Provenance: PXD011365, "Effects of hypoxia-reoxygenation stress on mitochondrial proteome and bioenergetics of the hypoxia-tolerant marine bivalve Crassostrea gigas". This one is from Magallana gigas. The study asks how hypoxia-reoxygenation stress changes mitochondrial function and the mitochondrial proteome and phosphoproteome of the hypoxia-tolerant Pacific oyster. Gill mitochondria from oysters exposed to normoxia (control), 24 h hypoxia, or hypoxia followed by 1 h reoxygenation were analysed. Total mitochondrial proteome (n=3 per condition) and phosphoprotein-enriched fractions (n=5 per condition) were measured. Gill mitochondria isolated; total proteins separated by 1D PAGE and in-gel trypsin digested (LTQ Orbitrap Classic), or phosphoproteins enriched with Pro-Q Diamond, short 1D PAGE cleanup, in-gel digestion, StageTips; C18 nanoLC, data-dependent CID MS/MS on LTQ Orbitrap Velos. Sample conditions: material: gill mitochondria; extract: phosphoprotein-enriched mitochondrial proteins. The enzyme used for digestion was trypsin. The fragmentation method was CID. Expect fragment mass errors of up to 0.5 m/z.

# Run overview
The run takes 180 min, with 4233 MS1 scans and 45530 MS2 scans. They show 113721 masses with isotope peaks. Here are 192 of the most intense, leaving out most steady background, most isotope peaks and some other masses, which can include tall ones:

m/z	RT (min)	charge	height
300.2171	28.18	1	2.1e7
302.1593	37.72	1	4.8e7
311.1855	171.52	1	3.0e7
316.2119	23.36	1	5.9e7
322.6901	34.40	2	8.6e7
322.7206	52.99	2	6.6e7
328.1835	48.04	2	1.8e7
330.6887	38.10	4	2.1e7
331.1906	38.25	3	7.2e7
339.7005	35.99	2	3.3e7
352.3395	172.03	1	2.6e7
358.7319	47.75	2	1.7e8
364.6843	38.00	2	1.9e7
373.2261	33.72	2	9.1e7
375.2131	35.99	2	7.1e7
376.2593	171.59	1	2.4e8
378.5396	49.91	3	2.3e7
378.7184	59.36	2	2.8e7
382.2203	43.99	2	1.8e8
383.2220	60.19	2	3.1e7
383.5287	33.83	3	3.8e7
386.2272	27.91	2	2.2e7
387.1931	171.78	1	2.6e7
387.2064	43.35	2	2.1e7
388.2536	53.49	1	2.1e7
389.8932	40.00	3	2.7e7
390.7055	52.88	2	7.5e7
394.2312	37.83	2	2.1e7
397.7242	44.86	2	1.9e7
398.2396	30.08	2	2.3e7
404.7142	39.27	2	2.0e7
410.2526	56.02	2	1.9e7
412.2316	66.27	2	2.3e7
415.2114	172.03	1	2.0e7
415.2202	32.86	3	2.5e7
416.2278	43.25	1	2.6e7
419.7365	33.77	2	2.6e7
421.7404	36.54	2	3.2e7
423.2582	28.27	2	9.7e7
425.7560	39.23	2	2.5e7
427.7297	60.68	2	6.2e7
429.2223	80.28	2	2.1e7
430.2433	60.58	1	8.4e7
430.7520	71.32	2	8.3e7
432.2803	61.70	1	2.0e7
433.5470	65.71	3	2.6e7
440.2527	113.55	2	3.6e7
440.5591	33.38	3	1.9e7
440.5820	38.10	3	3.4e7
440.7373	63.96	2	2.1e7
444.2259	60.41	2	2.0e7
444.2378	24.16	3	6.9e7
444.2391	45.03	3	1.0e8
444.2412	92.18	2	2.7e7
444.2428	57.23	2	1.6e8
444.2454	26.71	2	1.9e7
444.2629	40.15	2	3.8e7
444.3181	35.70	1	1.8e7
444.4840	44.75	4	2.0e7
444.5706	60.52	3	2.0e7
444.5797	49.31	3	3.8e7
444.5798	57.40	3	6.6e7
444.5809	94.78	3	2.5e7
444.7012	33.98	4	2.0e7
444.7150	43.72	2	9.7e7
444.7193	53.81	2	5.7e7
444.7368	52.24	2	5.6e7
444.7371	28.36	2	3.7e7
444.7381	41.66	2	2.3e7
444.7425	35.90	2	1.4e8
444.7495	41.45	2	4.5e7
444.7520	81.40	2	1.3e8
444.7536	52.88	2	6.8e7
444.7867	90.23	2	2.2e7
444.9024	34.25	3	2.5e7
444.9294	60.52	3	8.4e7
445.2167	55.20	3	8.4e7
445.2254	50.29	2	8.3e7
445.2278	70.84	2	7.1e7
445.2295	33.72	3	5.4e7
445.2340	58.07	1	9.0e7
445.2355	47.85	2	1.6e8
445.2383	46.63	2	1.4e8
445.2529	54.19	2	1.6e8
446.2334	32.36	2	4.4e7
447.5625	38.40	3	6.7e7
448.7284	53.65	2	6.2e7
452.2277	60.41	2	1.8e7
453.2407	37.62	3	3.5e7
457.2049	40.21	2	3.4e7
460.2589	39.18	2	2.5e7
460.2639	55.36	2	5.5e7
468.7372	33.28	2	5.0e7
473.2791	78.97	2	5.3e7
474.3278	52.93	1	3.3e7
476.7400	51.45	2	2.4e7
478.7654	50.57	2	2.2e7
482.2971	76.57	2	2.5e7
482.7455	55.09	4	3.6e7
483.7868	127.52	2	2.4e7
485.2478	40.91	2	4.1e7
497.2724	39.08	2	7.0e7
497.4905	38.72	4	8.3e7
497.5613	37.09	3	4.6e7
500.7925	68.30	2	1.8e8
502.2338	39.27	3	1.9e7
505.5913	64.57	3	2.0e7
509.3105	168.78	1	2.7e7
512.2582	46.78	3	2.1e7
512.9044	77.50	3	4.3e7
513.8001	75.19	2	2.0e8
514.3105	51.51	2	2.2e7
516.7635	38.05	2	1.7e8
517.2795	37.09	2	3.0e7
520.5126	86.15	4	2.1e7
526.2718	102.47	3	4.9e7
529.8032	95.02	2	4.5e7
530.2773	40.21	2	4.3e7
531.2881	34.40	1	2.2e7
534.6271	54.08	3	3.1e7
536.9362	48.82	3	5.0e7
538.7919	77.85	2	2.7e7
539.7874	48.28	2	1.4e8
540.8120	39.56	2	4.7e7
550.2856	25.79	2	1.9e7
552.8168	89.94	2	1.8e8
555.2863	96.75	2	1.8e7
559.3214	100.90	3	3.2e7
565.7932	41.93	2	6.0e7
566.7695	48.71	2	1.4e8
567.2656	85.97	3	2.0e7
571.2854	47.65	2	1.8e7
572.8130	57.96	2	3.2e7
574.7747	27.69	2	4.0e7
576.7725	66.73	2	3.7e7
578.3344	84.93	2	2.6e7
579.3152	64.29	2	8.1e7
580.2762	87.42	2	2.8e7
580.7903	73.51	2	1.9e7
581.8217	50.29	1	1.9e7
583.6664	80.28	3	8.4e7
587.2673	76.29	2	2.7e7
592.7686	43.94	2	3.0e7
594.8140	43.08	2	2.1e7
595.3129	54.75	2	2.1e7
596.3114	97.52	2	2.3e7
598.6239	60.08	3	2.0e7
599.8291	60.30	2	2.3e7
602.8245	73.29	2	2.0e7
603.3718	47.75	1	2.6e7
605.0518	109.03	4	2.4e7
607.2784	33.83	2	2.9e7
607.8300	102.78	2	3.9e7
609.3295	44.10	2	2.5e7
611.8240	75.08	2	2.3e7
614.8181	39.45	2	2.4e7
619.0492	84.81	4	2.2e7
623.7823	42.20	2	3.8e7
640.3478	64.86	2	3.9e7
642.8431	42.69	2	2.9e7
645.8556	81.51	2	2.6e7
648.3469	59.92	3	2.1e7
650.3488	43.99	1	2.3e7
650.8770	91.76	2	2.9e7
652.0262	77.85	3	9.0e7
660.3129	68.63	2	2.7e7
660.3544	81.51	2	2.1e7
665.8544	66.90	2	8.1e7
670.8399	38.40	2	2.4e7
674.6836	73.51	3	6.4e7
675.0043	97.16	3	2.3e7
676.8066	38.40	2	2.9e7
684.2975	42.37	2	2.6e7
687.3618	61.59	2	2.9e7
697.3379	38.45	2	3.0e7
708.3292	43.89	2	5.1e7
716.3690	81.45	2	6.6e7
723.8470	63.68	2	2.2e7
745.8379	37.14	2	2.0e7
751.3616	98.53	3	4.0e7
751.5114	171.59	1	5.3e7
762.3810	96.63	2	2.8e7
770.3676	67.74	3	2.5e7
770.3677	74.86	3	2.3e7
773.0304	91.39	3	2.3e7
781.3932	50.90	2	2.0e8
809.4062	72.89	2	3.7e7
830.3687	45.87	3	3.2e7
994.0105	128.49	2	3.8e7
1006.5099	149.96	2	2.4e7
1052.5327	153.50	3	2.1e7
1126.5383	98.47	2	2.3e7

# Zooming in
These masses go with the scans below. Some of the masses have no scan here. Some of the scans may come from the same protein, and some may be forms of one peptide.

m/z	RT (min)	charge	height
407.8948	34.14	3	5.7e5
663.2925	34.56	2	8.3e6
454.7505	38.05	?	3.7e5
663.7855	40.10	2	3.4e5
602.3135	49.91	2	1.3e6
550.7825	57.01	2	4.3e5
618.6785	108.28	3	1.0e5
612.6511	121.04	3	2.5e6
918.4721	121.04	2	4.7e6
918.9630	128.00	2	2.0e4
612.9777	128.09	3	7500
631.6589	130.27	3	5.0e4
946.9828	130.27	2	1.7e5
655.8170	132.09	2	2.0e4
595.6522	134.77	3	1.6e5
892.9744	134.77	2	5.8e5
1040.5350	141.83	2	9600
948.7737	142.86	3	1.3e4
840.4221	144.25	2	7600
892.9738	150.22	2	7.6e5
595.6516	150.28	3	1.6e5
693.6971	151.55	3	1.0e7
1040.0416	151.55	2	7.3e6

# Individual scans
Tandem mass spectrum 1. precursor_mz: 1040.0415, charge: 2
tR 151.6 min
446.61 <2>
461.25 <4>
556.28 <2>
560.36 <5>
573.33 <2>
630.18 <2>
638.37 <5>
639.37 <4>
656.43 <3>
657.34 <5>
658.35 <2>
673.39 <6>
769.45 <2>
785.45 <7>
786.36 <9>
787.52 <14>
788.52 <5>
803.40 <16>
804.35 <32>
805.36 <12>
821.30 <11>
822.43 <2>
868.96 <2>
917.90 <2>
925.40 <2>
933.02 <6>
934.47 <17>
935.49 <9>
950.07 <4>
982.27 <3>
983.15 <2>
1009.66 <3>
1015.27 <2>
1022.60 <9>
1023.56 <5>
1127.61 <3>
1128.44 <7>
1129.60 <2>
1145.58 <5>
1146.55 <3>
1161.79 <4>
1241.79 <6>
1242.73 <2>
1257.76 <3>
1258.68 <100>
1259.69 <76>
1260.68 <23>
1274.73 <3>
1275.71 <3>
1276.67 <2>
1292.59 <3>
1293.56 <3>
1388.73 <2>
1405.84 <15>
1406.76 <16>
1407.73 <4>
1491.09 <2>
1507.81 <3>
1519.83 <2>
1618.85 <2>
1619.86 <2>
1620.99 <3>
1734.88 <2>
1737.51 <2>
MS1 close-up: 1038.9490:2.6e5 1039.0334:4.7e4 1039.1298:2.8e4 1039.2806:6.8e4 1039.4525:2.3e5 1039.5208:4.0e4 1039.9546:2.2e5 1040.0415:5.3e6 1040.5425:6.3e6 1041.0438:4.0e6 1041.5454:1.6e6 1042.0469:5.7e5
Peak identities: y4 461.25, b5-17 556.28, y5 560.36, b5 573.33, b6-17 657.34, b6-17 13C 658.35, y6 673.39, y7-18 769.45, y7 787.52, y7 13C 788.52, b7-18 803.40, b7-17 804.35, b7-17 13C 805.36, b7 821.30, b7 13C 822.43, y16(2+) 933.02, y8 934.47, y8 13C 935.49, b10-18 1127.61, b10-17 1128.44, b10-17 13C 1129.60, b10 1145.58, b10 13C 1146.55, y10 1161.79, y11-17 1241.79, y11-17 13C 1242.73, y11 1258.68, y11 13C 1259.69, b11-18 1274.73, b11-17 1275.71, b11-17 13C 1276.67, b11 1292.59, y12 1405.84, b12 1406.76, b12 13C 1407.73, b13 1519.83, b14 1618.85, b14 13C 1619.86, y14 1620.99
Putative peptide: TLEDNTFPQVFNIVNTVK
Posterior probability: 0.99
From: Pyruvate dehydrogenase E1 component subunit beta (A0A8W8LUK7, Magallana gigas)

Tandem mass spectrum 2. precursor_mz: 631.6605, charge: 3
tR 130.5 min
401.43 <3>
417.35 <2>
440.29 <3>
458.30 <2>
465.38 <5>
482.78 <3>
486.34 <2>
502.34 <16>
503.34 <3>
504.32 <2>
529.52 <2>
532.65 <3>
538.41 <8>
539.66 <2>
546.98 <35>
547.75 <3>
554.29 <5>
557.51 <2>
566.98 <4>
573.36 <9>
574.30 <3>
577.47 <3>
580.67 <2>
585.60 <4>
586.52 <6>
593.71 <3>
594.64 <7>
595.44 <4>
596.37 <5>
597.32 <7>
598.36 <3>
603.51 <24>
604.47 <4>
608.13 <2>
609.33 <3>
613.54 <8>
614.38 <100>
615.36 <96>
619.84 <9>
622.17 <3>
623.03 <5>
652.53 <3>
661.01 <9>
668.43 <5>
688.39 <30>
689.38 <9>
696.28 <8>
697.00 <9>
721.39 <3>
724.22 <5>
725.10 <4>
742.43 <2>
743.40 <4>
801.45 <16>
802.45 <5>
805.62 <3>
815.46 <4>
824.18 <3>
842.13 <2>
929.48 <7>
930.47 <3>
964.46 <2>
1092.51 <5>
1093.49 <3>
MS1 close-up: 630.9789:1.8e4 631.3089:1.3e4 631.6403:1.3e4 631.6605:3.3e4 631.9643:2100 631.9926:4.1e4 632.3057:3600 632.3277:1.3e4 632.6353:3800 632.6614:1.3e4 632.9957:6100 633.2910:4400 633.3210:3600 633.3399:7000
Peak identities: y8(2+) 482.78, y4 502.34, y4 13C 503.34, b9(2+) 546.98, y5 573.36, y5 13C 574.30, b5 597.32, b5 13C 598.36, b10(2+) 603.51, y10(2+) 613.54, b11(2+) 661.01, b6 668.43, y6 688.39, y6 13C 689.38, y7 801.45, y7 13C 802.45, b7 815.46, b8 929.48, b8 13C 930.47, y8 964.46, b9 1092.51, b9 13C 1093.49
Putative peptide: [Carbamidomethyl]-IIESPAFNYLDAPVMR
Posterior probability: 0.35
From: Pyruvate dehydrogenase E1 component subunit beta (A0A8W8LUK7, Magallana gigas), if the peptide is right

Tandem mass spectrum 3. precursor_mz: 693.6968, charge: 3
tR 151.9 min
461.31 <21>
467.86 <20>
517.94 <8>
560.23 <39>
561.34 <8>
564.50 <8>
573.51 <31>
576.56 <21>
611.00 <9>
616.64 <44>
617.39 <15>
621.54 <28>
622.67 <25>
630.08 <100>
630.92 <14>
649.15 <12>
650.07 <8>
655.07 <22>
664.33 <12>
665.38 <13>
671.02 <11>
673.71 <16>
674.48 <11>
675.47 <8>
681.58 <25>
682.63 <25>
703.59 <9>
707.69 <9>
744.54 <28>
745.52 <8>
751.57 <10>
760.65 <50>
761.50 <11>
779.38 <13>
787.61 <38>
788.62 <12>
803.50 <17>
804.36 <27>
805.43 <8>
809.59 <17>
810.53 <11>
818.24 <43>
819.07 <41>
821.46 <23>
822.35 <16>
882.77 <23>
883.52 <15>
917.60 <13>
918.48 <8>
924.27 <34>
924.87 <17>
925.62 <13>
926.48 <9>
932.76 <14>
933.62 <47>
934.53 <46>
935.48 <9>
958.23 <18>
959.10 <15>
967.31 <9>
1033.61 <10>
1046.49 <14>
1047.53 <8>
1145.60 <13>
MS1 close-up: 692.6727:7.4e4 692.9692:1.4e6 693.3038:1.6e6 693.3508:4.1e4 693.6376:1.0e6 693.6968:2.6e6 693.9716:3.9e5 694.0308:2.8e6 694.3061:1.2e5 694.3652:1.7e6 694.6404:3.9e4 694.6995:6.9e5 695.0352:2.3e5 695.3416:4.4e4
The same neutral mass as scan 1, in a different charge state and at about the same time. Shared peaks include scan 1's b7, b10, y4, y5 and y7.
Peak identities: y4 461.31, y5 560.23, y5 13C 561.34, b10(2+) 573.51, y11(2+) 630.08, y12(2+) 703.59, b13(2+) 760.65, y7 787.61, y7 13C 788.62, b7-18 803.50, b7-17 804.36, b7-17 13C 805.43, b7 821.46, b16(2+) or y8-17 917.60, b17(2+) 967.31, y9 1033.61, b9 1046.49, b9 13C 1047.53, b10 1145.60
Putative peptide: TLEDNTFPQVFNIVNTVK
Posterior probability: 0.99
From: Pyruvate dehydrogenase E1 component subunit beta (A0A8W8LUK7, Magallana gigas)

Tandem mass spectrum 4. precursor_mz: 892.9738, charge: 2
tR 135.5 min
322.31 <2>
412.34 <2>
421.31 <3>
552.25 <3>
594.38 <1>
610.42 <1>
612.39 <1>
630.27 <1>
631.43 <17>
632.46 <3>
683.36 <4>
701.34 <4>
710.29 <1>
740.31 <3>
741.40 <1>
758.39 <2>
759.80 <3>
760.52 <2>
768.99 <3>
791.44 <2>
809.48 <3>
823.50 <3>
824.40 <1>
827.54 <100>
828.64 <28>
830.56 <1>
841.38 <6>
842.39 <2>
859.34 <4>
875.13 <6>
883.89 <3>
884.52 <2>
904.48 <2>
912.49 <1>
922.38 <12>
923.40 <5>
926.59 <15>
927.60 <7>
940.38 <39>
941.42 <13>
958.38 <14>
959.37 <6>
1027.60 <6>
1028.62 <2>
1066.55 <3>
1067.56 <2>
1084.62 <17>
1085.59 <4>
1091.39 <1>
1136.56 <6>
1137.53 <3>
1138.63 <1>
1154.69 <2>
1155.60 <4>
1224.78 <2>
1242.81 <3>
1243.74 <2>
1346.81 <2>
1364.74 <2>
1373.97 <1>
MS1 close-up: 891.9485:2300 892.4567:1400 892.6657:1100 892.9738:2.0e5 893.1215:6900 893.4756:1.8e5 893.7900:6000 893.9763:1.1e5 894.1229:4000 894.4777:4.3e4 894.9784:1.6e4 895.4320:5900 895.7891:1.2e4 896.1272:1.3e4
Peak identities: y3 421.31, y5 631.43, y5 13C 632.46, b6-18 683.36, b6 701.34, b7-18 740.31, b7-18 13C 741.40, y14(2+) 768.99, y7-18 809.48, y7 827.54, y7 13C 828.64, b8-18 841.38, b8-18 13C 842.39, b8 859.34, prec-18(2+) 883.89, y8 926.59, y8 13C 927.60, b9-18 940.38, b9-18 13C 941.42, b9 958.38, b9 13C 959.37, y9 1027.60, y9 13C 1028.62, y10-18 1066.55, y10 1084.62, y10 13C 1085.59, b11-18 1136.56, b11-18 13C 1137.53, b11 1154.69, y11 1155.60, y12 1242.81, y12 13C 1243.74
Putative peptide: TFYMSAGTVPVPIVFR
Posterior probability: 0.99
From: Pyruvate dehydrogenase E1 component subunit beta (A0A8W8LUK7, Magallana gigas)

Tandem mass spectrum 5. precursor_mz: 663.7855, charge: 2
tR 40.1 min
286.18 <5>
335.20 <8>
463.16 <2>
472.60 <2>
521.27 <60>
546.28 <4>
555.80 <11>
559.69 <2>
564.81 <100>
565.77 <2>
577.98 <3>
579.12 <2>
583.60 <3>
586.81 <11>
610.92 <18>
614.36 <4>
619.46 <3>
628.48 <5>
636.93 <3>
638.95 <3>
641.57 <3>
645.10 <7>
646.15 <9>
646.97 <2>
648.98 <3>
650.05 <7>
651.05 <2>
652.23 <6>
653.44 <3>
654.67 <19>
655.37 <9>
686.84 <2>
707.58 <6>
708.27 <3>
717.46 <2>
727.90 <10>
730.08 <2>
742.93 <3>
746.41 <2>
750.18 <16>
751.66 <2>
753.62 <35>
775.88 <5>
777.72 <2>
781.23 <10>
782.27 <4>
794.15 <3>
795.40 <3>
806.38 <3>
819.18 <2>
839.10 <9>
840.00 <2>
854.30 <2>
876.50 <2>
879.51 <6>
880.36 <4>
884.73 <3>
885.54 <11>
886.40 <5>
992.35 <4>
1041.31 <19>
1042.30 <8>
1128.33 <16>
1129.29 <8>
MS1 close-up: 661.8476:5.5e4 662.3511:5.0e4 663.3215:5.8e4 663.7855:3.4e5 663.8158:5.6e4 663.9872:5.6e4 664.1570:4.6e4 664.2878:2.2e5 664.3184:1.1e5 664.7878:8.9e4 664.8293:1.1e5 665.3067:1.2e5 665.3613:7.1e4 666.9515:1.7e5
Peak identities: b3 286.18, y2 335.20, y7(2+) 472.60, y8(2+) 521.27, b5 546.28, y9-18(2+) 555.80, y9(2+) 564.81, prec-18(2+) 654.67, y6 781.23, y6 13C 782.27, b9 992.35, y8 1041.31, y8 13C 1042.30, y9 1128.33, y9 13C 1129.29
Putative peptide: VVSPYN[Deamidated]SEDC[Carbamidomethyl]R
Posterior probability: 0.90
From: Pyruvate dehydrogenase E1 component subunit beta (A0A8W8LUK7, Magallana gigas)

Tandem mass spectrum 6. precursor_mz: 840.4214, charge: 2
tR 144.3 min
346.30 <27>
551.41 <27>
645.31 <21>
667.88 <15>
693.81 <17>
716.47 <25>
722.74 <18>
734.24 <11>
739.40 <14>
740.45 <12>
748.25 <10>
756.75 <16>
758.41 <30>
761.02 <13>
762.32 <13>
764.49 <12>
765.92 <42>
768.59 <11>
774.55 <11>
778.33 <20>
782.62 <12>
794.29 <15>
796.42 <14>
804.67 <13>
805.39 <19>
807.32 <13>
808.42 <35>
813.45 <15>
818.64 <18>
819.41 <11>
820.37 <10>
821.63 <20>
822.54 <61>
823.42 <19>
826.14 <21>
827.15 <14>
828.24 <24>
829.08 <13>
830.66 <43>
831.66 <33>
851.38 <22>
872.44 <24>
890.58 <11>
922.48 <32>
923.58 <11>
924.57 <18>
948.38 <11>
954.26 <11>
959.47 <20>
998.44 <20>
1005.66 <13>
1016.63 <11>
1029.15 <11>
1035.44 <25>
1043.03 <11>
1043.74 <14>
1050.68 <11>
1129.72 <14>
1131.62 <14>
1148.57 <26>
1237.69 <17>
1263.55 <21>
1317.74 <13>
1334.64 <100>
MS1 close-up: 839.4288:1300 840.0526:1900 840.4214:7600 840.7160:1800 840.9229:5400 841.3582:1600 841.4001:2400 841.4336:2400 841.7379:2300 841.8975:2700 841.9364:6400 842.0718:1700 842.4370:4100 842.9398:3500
Peak identities: y3 346.30, y6 645.31, b7 758.41, y7 808.42, b8 872.44, y8 922.48, y8 13C 923.58, b9 1035.44, b10-17 1131.62, b10 1148.57, y11 1237.69, b11 1263.55, b12 1334.64
Putative peptide: IIESPAFNYLDAPVM
Posterior probability: 0.99
From: Pyruvate dehydrogenase E1 component subunit beta (A0A8W8LUK7, Magallana gigas)

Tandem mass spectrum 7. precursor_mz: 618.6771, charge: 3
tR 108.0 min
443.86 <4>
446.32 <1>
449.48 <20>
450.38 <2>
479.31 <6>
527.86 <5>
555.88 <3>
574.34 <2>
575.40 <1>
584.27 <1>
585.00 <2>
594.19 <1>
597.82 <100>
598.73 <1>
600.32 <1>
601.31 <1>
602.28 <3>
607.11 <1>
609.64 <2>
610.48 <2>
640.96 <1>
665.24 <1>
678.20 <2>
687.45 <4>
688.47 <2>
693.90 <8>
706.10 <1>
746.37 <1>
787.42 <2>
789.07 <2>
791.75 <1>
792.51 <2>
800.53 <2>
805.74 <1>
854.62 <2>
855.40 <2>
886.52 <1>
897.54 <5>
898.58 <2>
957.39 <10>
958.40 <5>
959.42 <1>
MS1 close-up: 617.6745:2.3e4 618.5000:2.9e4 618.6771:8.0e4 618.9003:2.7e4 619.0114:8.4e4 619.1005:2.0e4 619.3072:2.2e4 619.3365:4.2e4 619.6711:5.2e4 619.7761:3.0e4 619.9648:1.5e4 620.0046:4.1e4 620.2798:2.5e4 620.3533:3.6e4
Peak identities: b7(2+) 443.86, y8(2+) 449.48, b8(2+) 479.31, b9(2+) 527.86, y5 574.34, y6 687.45, y6 13C 688.47, b14-18(2+) 789.07, y7 800.53, y8 897.54, y8 13C 898.58, b8 957.39, b8 13C 958.40
Putative peptide: [Carbamidomethyl]-TLRPMDDAPIIQSVIK
Posterior probability: 0.65
From: Pyruvate dehydrogenase E1 component subunit beta (A0A8W8LUK7, Magallana gigas), if the peptide is right

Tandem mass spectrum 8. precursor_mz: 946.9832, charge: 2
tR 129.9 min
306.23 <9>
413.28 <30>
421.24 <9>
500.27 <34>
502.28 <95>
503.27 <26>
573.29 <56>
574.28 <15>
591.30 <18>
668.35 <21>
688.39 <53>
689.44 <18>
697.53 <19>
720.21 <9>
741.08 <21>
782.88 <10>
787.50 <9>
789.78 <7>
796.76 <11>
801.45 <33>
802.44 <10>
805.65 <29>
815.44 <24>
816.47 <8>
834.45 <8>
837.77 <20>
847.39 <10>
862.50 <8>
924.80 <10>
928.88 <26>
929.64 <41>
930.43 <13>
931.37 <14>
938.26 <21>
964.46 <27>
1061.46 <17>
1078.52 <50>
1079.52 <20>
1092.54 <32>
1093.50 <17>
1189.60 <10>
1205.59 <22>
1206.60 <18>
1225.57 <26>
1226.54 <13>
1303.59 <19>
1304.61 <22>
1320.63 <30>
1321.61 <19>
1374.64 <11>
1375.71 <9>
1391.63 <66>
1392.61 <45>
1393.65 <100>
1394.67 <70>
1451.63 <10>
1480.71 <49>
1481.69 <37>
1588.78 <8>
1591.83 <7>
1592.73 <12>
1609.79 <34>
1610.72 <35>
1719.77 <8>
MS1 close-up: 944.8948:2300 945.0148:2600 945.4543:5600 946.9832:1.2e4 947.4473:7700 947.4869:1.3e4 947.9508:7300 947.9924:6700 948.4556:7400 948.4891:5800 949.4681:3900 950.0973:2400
Peak identities: y2 306.23, b3 413.28, b4 500.27, y4 502.28, y4 13C 503.27, y5 573.29, y5 13C 574.28, b6 668.35, y6 688.39, y6 13C 689.44, y12(2+) 697.53, y13(2+) 741.08, a7 787.50, y7 801.45, y7 13C 802.44, y14(2+) 805.65, b7 815.44, b7 13C 816.47, b8 929.64, prec-18(2+) 938.26, y8 964.46, y9-17 1061.46, y9 1078.52, y9 13C 1079.52, b9 1092.54, b9 13C 1093.50, b10 1205.59, b10 13C 1206.60, y10 1225.57, y10 13C 1226.54, b11-17 1303.59, b11 1320.63, b11 13C 1321.61, b12-17 1374.64, b12 1391.63, b12 13C 1392.61, y12 1393.65, y12 13C 1394.67, y13 1480.71, y13 13C 1481.69, y14-18 1591.83, y14-17 1592.73, y14 1609.79, y14 13C 1610.72
Putative peptide: [Carbamidomethyl]-IIESPAFNYLDAPVMR
Posterior probability: 0.75
From: Pyruvate dehydrogenase E1 component subunit beta (A0A8W8LUK7, Magallana gigas), if the peptide is right

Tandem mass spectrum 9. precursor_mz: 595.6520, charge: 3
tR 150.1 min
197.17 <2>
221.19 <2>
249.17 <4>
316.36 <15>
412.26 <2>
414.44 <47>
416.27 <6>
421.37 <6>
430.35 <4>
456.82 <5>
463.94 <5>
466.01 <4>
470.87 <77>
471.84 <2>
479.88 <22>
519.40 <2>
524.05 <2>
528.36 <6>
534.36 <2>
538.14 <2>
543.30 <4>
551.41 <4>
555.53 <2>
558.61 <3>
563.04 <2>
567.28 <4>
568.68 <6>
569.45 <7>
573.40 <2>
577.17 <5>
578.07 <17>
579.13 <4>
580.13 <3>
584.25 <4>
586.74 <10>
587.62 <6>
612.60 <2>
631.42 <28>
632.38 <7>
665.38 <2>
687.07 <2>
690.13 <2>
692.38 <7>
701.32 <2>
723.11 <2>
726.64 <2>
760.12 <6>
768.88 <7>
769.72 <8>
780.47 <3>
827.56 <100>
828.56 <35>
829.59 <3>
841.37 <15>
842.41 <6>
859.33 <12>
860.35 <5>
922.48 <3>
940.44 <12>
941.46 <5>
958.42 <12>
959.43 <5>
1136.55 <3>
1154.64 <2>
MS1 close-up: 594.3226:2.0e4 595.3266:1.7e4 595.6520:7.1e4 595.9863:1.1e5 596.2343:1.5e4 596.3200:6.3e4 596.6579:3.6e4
The same neutral mass as scan 4, in a different charge state, but 15 min later. Shared peaks include scan 4's b6, b8, b9, b11, y5, y7 and y14(2+).
Peak identities: a2 221.19, b2 249.17, y5(2+) 316.36, b3 412.26, y7(2+) 414.44, b8(2+) 430.35, y8(2+) 463.94, b9-18(2+) 470.87, b9(2+) 479.88, b10-18(2+) 519.40, b10(2+) 528.36, y4 534.36, b4 543.30, b11(2+) 578.07, y5 631.42, y5 13C 632.38, b6 701.32, y14(2+) 768.88, y7 827.56, y7 13C 828.56, b8-18 841.37, b8 859.33, b8 13C 860.35, b9-18 940.44, b9-18 13C 941.46, b9 958.42, b9 13C 959.43, b11-18 1136.55, b11 1154.64
Putative peptide: TFYMSAGTVPVPIVFR
Posterior probability: 0.99
From: Pyruvate dehydrogenase E1 component subunit beta (A0A8W8LUK7, Magallana gigas)

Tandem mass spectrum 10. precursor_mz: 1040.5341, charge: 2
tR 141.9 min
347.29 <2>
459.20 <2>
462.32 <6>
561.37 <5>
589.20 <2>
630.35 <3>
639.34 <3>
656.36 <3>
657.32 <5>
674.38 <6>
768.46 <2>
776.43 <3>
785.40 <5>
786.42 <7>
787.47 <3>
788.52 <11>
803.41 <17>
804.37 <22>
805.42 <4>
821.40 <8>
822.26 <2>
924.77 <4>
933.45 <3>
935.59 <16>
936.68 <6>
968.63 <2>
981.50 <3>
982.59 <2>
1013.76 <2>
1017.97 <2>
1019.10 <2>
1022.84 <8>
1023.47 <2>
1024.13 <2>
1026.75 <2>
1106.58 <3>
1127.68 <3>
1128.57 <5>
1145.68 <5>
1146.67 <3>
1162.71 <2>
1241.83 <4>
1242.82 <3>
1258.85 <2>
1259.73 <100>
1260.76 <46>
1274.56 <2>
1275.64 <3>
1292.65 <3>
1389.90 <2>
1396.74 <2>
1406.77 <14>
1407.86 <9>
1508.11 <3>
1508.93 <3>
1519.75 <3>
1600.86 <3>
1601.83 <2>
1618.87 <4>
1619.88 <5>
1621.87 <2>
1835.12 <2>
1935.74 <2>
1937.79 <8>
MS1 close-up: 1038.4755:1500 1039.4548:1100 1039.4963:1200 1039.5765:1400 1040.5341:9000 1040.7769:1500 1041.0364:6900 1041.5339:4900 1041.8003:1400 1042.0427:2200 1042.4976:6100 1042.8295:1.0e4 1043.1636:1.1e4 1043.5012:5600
Relative to scan 1, this peptide measures about 0.99 Da heavier. Shared peaks include scan 1's b7, b11, b13, b14 and y16(2+).
Peak identities: y3 347.29, b4 459.20, y4 462.32, y5 561.37, y11(2+) 630.35, b6-18 656.36, b6-17 657.32, y7 788.52, b7-18 803.41, b7-17 804.37, b7-17 13C 805.42, b7 821.40, b7 13C 822.26, y16(2+) 933.45, y8 935.59, y8 13C 936.68, b10-18 1127.68, b10-17 1128.57, y10 1162.71, y11-18 1241.83, y11 1259.73, y11 13C 1260.76, b11-17 1275.64, b11 1292.65, y12-17 1389.90, y12 1406.77, y12 13C 1407.86, b13 1519.75, b14-18 1600.86, b14 1618.87, b14 13C 1619.88, y14 1621.87, b16 1835.12
Putative peptide: TLEDNTFPQVFNIVN[Deamidated]TVK
Posterior probability: 0.90
Could also be: TLEDNTFPQVFN[Deamidated]IVNTVK 0.05
The fragments leave the site open.
From: Pyruvate dehydrogenase E1 component subunit beta (A0A8W8LUK7, Magallana gigas)

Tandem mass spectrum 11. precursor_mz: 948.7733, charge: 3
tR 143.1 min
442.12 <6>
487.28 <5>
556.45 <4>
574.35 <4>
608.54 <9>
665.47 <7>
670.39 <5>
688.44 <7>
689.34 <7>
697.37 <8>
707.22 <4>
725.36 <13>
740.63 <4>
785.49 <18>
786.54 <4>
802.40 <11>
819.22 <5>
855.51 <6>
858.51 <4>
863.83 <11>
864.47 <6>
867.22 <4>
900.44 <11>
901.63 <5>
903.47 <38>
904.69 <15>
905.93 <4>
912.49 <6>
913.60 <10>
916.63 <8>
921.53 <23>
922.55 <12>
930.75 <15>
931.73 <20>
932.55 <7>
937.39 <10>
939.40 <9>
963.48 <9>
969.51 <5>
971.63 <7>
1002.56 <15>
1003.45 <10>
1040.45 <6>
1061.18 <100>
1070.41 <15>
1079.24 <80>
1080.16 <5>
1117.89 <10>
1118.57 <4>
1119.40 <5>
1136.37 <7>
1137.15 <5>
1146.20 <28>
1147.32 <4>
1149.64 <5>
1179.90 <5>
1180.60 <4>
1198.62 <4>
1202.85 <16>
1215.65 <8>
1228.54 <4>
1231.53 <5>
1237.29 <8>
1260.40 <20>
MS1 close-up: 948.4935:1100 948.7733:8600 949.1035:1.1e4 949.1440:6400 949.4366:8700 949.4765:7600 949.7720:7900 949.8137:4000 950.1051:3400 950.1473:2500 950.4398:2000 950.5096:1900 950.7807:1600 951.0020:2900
Peak identities: b4 487.28, b5 574.35, y11(2+) or b11(2+) 608.54, y7 785.49, y7 13C 786.54, b16(2+) or y16(2+) 863.83, y8 900.44, y8 13C 901.63, y17(2+) 921.53, b17(2+) 937.39, y9 971.63, y20(2+) or b20(2+) 1079.24, y21(2+) 1136.37, y23(2+) 1237.29
Putative peptide: [Acetyl]-SEIDSNPFADPQTANPFADPSVQQAR
Posterior probability: 0.99
From: a variant or close relative of Secretory carrier-associated membrane protein (CGI_10019241, K1QR61, Magallana gigas)

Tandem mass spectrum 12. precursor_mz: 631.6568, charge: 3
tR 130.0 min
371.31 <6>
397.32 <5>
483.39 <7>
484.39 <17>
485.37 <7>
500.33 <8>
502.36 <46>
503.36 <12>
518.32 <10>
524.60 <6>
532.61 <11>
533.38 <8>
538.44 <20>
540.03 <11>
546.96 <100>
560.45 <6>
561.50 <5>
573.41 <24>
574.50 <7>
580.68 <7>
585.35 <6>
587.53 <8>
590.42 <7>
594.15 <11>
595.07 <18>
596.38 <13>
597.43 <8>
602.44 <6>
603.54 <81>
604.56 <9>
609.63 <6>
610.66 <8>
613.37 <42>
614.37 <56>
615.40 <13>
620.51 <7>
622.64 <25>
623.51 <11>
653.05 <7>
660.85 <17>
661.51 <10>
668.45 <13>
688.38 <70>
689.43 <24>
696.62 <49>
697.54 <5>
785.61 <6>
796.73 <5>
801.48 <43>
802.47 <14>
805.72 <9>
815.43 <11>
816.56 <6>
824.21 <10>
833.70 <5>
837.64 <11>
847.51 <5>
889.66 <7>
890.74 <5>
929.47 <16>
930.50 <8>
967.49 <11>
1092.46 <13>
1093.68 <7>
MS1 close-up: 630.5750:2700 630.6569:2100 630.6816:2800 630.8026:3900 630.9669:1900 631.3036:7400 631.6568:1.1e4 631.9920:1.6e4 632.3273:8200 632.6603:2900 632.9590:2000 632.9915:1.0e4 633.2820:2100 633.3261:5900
Peak identities: y4-18 484.39, b4 500.33, y4 502.36, y4 13C 503.36, y9(2+) 540.03, b9(2+) 546.96, y5 573.41, y5 13C 574.50, b10(2+) 603.54, y10(2+) 613.37, b11(2+) 660.85, b6 668.45, y6 688.38, y6 13C 689.43, b12(2+) 696.62, b14-18(2+) 785.61, y7 801.48, y7 13C 802.47, y14(2+) 805.72, b7 815.43, b7 13C 816.56, b8 929.47, b8 13C 930.50, b9 1092.46
Putative peptide: [Carbamidomethyl]-IIESPAFNYLDAPVMR
Posterior probability: 0.65
From: Pyruvate dehydrogenase E1 component subunit beta (A0A8W8LUK7, Magallana gigas), if the peptide is right

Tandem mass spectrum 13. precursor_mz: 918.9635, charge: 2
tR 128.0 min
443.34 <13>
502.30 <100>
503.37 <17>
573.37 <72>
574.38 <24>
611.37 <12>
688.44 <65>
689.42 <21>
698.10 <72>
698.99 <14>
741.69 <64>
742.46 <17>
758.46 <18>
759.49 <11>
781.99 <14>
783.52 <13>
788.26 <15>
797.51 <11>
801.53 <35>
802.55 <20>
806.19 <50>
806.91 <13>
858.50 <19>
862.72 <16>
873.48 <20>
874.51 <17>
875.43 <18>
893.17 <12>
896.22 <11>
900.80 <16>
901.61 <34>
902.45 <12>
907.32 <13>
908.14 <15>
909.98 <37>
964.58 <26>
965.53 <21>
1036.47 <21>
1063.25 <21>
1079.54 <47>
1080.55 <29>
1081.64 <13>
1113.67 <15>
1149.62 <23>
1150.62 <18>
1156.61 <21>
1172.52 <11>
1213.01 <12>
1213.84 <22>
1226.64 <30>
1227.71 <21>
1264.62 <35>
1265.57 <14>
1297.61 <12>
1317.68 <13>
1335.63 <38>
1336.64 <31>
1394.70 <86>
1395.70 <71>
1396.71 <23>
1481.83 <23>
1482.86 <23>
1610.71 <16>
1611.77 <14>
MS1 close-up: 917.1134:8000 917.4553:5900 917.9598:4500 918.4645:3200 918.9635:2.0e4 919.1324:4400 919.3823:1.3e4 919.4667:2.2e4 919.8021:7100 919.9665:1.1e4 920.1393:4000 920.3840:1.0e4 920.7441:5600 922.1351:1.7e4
Compared with scan 6, the neutral mass is about 157.08 Da heavier. The peaks in common include that scan's b7. Moved by the same mass: that scan's y8 to 1079.54 (y9 here), y11 to 1394.70 (y12 here).
Peak identities: b4 443.34, y4 502.30, y4 13C 503.37, y5 573.37, y5 13C 574.38, b6 611.37, y6 688.44, y6 13C 689.42, y12(2+) 698.10, y13(2+) 741.69, b7 758.46, b7 13C 759.49, y7-18 783.52, y7 801.53, y7 13C 802.55, y14(2+) 806.19, y15(2+) 862.72, b8 873.48, prec-18(2+) 909.98, y8 964.58, b9 1036.47, y9 1079.54, y9 13C 1080.55, b10 1149.62, b10 13C 1150.62, y10 1226.64, y10 13C 1227.71, b11 1264.62, b11 13C 1265.57, y11 1297.61, b12-18 1317.68, b12 1335.63, b12 13C 1336.64, y12 1394.70, y12 13C 1395.70, y13 1481.83, y13 13C 1482.86, y14 1610.71, y14 13C 1611.77
Putative peptide: IIESPAFN[Deamidated]YLDAPVMR
Posterior probability: 0.99
From: Pyruvate dehydrogenase E1 component subunit beta (A0A8W8LUK7, Magallana gigas)

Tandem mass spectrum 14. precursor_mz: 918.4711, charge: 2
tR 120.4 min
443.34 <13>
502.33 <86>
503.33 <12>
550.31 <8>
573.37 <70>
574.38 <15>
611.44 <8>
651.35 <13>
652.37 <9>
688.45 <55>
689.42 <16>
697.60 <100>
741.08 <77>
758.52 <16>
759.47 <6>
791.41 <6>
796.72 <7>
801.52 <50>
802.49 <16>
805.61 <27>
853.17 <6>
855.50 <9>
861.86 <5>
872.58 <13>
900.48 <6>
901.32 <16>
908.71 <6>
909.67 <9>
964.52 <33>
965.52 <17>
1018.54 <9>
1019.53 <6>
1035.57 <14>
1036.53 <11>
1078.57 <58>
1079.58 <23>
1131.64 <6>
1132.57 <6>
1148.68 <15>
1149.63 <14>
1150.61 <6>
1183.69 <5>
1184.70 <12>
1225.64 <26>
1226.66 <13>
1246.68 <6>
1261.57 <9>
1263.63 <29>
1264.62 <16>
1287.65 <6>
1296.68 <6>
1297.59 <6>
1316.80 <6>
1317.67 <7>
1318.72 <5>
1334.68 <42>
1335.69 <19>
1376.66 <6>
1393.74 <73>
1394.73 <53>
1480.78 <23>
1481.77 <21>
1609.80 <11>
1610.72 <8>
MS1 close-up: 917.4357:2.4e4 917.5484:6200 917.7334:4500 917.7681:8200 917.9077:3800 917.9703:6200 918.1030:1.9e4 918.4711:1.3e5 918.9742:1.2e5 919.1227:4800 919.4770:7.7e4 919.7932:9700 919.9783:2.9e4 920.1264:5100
Compared with scan 13, this peptide measures about 0.98 Da lighter. Recurring here: scan 13's b6, b7, y4, y5, y6, y7, y8 and y12(2+).
Peak identities: b4 443.34, y4 502.33, y4 13C 503.33, y5 573.37, y5 13C 574.38, b6 611.44, y6 688.45, y6 13C 689.42, y12(2+) 697.60, y13(2+) 741.08, b7 758.52, b7 13C 759.47, y7 801.52, y7 13C 802.49, y14(2+) 805.61, y15-18(2+) 853.17, b8-17 855.50, y15(2+) 861.86, b8 872.58, prec-18(2+) 909.67, y8 964.52, y8 13C 965.52, b9-17 1018.54, b9-17 13C 1019.53, b9 1035.57, b9 13C 1036.53, y9 1078.57, y9 13C 1079.58, b10-17 1131.64, b10 1148.68, b10 13C 1149.63, y10 1225.64, y10 13C 1226.66, b11-17 1246.68, b11 1263.63, b11 13C 1264.62, y11 1296.68, y11 13C 1297.59, b12-18 1316.80, b12-17 1317.67, b12-17 13C 1318.72, b12 1334.68, b12 13C 1335.69, y12-17 1376.66, y12 1393.74, y12 13C 1394.73, y13 1480.78, y13 13C 1481.77, y14 1609.80, y14 13C 1610.72
Putative peptide: IIESPAFNYLDAPVMR
Posterior probability: 0.99
From: Pyruvate dehydrogenase E1 component subunit beta (A0A8W8LUK7, Magallana gigas)

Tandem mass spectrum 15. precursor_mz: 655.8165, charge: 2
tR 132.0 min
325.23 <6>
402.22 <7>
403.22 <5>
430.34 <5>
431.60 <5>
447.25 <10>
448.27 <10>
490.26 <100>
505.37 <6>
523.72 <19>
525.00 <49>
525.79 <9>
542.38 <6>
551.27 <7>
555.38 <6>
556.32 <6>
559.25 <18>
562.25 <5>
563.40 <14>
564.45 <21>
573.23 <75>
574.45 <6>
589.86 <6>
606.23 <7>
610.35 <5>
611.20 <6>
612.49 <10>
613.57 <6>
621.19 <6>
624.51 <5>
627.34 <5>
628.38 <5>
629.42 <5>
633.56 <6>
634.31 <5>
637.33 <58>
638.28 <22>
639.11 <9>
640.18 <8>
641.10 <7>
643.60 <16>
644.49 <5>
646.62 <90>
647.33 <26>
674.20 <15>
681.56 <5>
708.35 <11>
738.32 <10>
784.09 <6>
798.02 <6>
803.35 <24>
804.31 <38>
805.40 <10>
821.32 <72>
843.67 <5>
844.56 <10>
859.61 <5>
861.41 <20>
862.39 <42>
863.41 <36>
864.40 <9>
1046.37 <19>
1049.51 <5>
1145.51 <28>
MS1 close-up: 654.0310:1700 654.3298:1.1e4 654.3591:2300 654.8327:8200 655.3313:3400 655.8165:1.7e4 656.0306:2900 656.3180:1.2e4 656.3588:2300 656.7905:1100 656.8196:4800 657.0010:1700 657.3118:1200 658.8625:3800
Against scan 1, this peptide measures about 768.45 Da lighter. Recurring here: that scan's b5, b7 and b10. Moved by the same mass: that scan's y11 to 490.26 (y4 here), y12 to 637.33 (y5 here).
Peak identities: y4 490.26, b5 573.23, y5 637.33, y5 13C 638.28, prec-18(2+) 646.62, b6 674.20, y6 738.32, b7-18 803.35, b7-17 804.31, b7-17 13C 805.40, b7 821.32, b9 1046.37, b10 1145.51
Putative peptide: TLEDNTFPQVF
Posterior probability: 0.99
From: Pyruvate dehydrogenase E1 component subunit beta (A0A8W8LUK7, Magallana gigas)

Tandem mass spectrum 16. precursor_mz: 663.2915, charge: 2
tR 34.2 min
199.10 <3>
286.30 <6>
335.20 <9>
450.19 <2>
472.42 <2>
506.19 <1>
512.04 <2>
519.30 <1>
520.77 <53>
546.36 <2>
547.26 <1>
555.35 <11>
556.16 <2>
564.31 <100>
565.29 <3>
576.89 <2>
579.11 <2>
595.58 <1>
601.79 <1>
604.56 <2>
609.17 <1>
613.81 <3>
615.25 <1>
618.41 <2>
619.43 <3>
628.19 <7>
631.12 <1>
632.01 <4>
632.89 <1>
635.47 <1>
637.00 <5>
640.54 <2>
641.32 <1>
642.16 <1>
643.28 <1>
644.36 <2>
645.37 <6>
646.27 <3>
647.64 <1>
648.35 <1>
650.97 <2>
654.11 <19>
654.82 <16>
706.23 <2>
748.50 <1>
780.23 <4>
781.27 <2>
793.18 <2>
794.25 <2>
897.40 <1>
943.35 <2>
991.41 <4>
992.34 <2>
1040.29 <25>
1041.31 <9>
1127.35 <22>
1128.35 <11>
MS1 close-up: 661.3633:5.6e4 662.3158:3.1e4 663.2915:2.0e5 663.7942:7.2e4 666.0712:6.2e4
Against scan 5, the neutral mass is about 0.99 Da lighter. Shared peaks include scan 5's b3, b5, y2 and y8(2+).
Peak identities: b2 199.10, b3 286.30, y2 335.20, y8(2+) 520.77, b5 546.36, y9-18(2+) 555.35, y9(2+) 564.31, y4 579.11, y10(2+) 613.81, prec-18(2+) 654.11, y6 780.23, y6 13C 781.27, b9 991.41, b9 13C 992.34, y8 1040.29, y8 13C 1041.31, y9 1127.35, y9 13C 1128.35
Putative peptide: VVSPYNSEDC[Carbamidomethyl]R
Posterior probability: 0.99
From: Pyruvate dehydrogenase E1 component subunit beta (A0A8W8LUK7, Magallana gigas)

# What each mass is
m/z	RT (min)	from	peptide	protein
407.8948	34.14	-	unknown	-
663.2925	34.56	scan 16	VVSPYNSEDC[Carbamidomethyl]R	Pyruvate dehydrogenase E1 component subunit beta (A0A8W8LUK7)
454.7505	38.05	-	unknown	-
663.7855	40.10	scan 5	VVSPYN[Deamidated]SEDC[Carbamidomethyl]R	Pyruvate dehydrogenase E1 component subunit beta (A0A8W8LUK7)
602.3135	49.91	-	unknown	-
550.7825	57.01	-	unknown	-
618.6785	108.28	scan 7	[Carbamidomethyl]-TLRPMDDAPIIQSVIK (uncertain)	Pyruvate dehydrogenase E1 component subunit beta (A0A8W8LUK7), if the peptide is right
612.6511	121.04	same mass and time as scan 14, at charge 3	IIESPAFNYLDAPVMR	Pyruvate dehydrogenase E1 component subunit beta (A0A8W8LUK7)
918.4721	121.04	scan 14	IIESPAFNYLDAPVMR	Pyruvate dehydrogenase E1 component subunit beta (A0A8W8LUK7)
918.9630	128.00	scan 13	IIESPAFN[Deamidated]YLDAPVMR	Pyruvate dehydrogenase E1 component subunit beta (A0A8W8LUK7)
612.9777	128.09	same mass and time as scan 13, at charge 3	IIESPAFN[Deamidated]YLDAPVMR	Pyruvate dehydrogenase E1 component subunit beta (A0A8W8LUK7)
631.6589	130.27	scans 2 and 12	[Carbamidomethyl]-IIESPAFNYLDAPVMR (uncertain)	Pyruvate dehydrogenase E1 component subunit beta (A0A8W8LUK7), if the peptide is right
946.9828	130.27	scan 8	[Carbamidomethyl]-IIESPAFNYLDAPVMR (uncertain)	Pyruvate dehydrogenase E1 component subunit beta (A0A8W8LUK7), if the peptide is right
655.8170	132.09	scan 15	TLEDNTFPQVF	Pyruvate dehydrogenase E1 component subunit beta (A0A8W8LUK7)
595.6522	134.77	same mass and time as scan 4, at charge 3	TFYMSAGTVPVPIVFR	Pyruvate dehydrogenase E1 component subunit beta (A0A8W8LUK7)
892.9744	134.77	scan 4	TFYMSAGTVPVPIVFR	Pyruvate dehydrogenase E1 component subunit beta (A0A8W8LUK7)
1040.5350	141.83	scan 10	TLEDNTFPQVFNIVN[Deamidated]TVK (site uncertain)	Pyruvate dehydrogenase E1 component subunit beta (A0A8W8LUK7)
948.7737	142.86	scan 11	[Acetyl]-SEIDSNPFADPQTANPFADPSVQQAR	a variant or close relative of Secretory carrier-associated membrane protein (K1QR61)
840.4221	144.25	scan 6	IIESPAFNYLDAPVM	Pyruvate dehydrogenase E1 component subunit beta (A0A8W8LUK7)
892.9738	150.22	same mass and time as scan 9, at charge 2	TFYMSAGTVPVPIVFR	Pyruvate dehydrogenase E1 component subunit beta (A0A8W8LUK7)
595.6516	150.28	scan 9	TFYMSAGTVPVPIVFR	Pyruvate dehydrogenase E1 component subunit beta (A0A8W8LUK7)
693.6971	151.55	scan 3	TLEDNTFPQVFNIVNTVK	Pyruvate dehydrogenase E1 component subunit beta (A0A8W8LUK7)
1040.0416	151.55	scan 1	TLEDNTFPQVFNIVNTVK	Pyruvate dehydrogenase E1 component subunit beta (A0A8W8LUK7)

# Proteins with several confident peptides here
- Scans 1, 3, 4, 5, 6, 9, 10, 13, 14, 15 and 16: 6 peptides of Pyruvate dehydrogenase E1 component subunit beta (A0A8W8LUK7, Magallana gigas). These scans cover residues 137-152, 181-191, 316-331 and 344-361 of its 367 residues. Scans 2, 7, 8 and 12 may belong here too.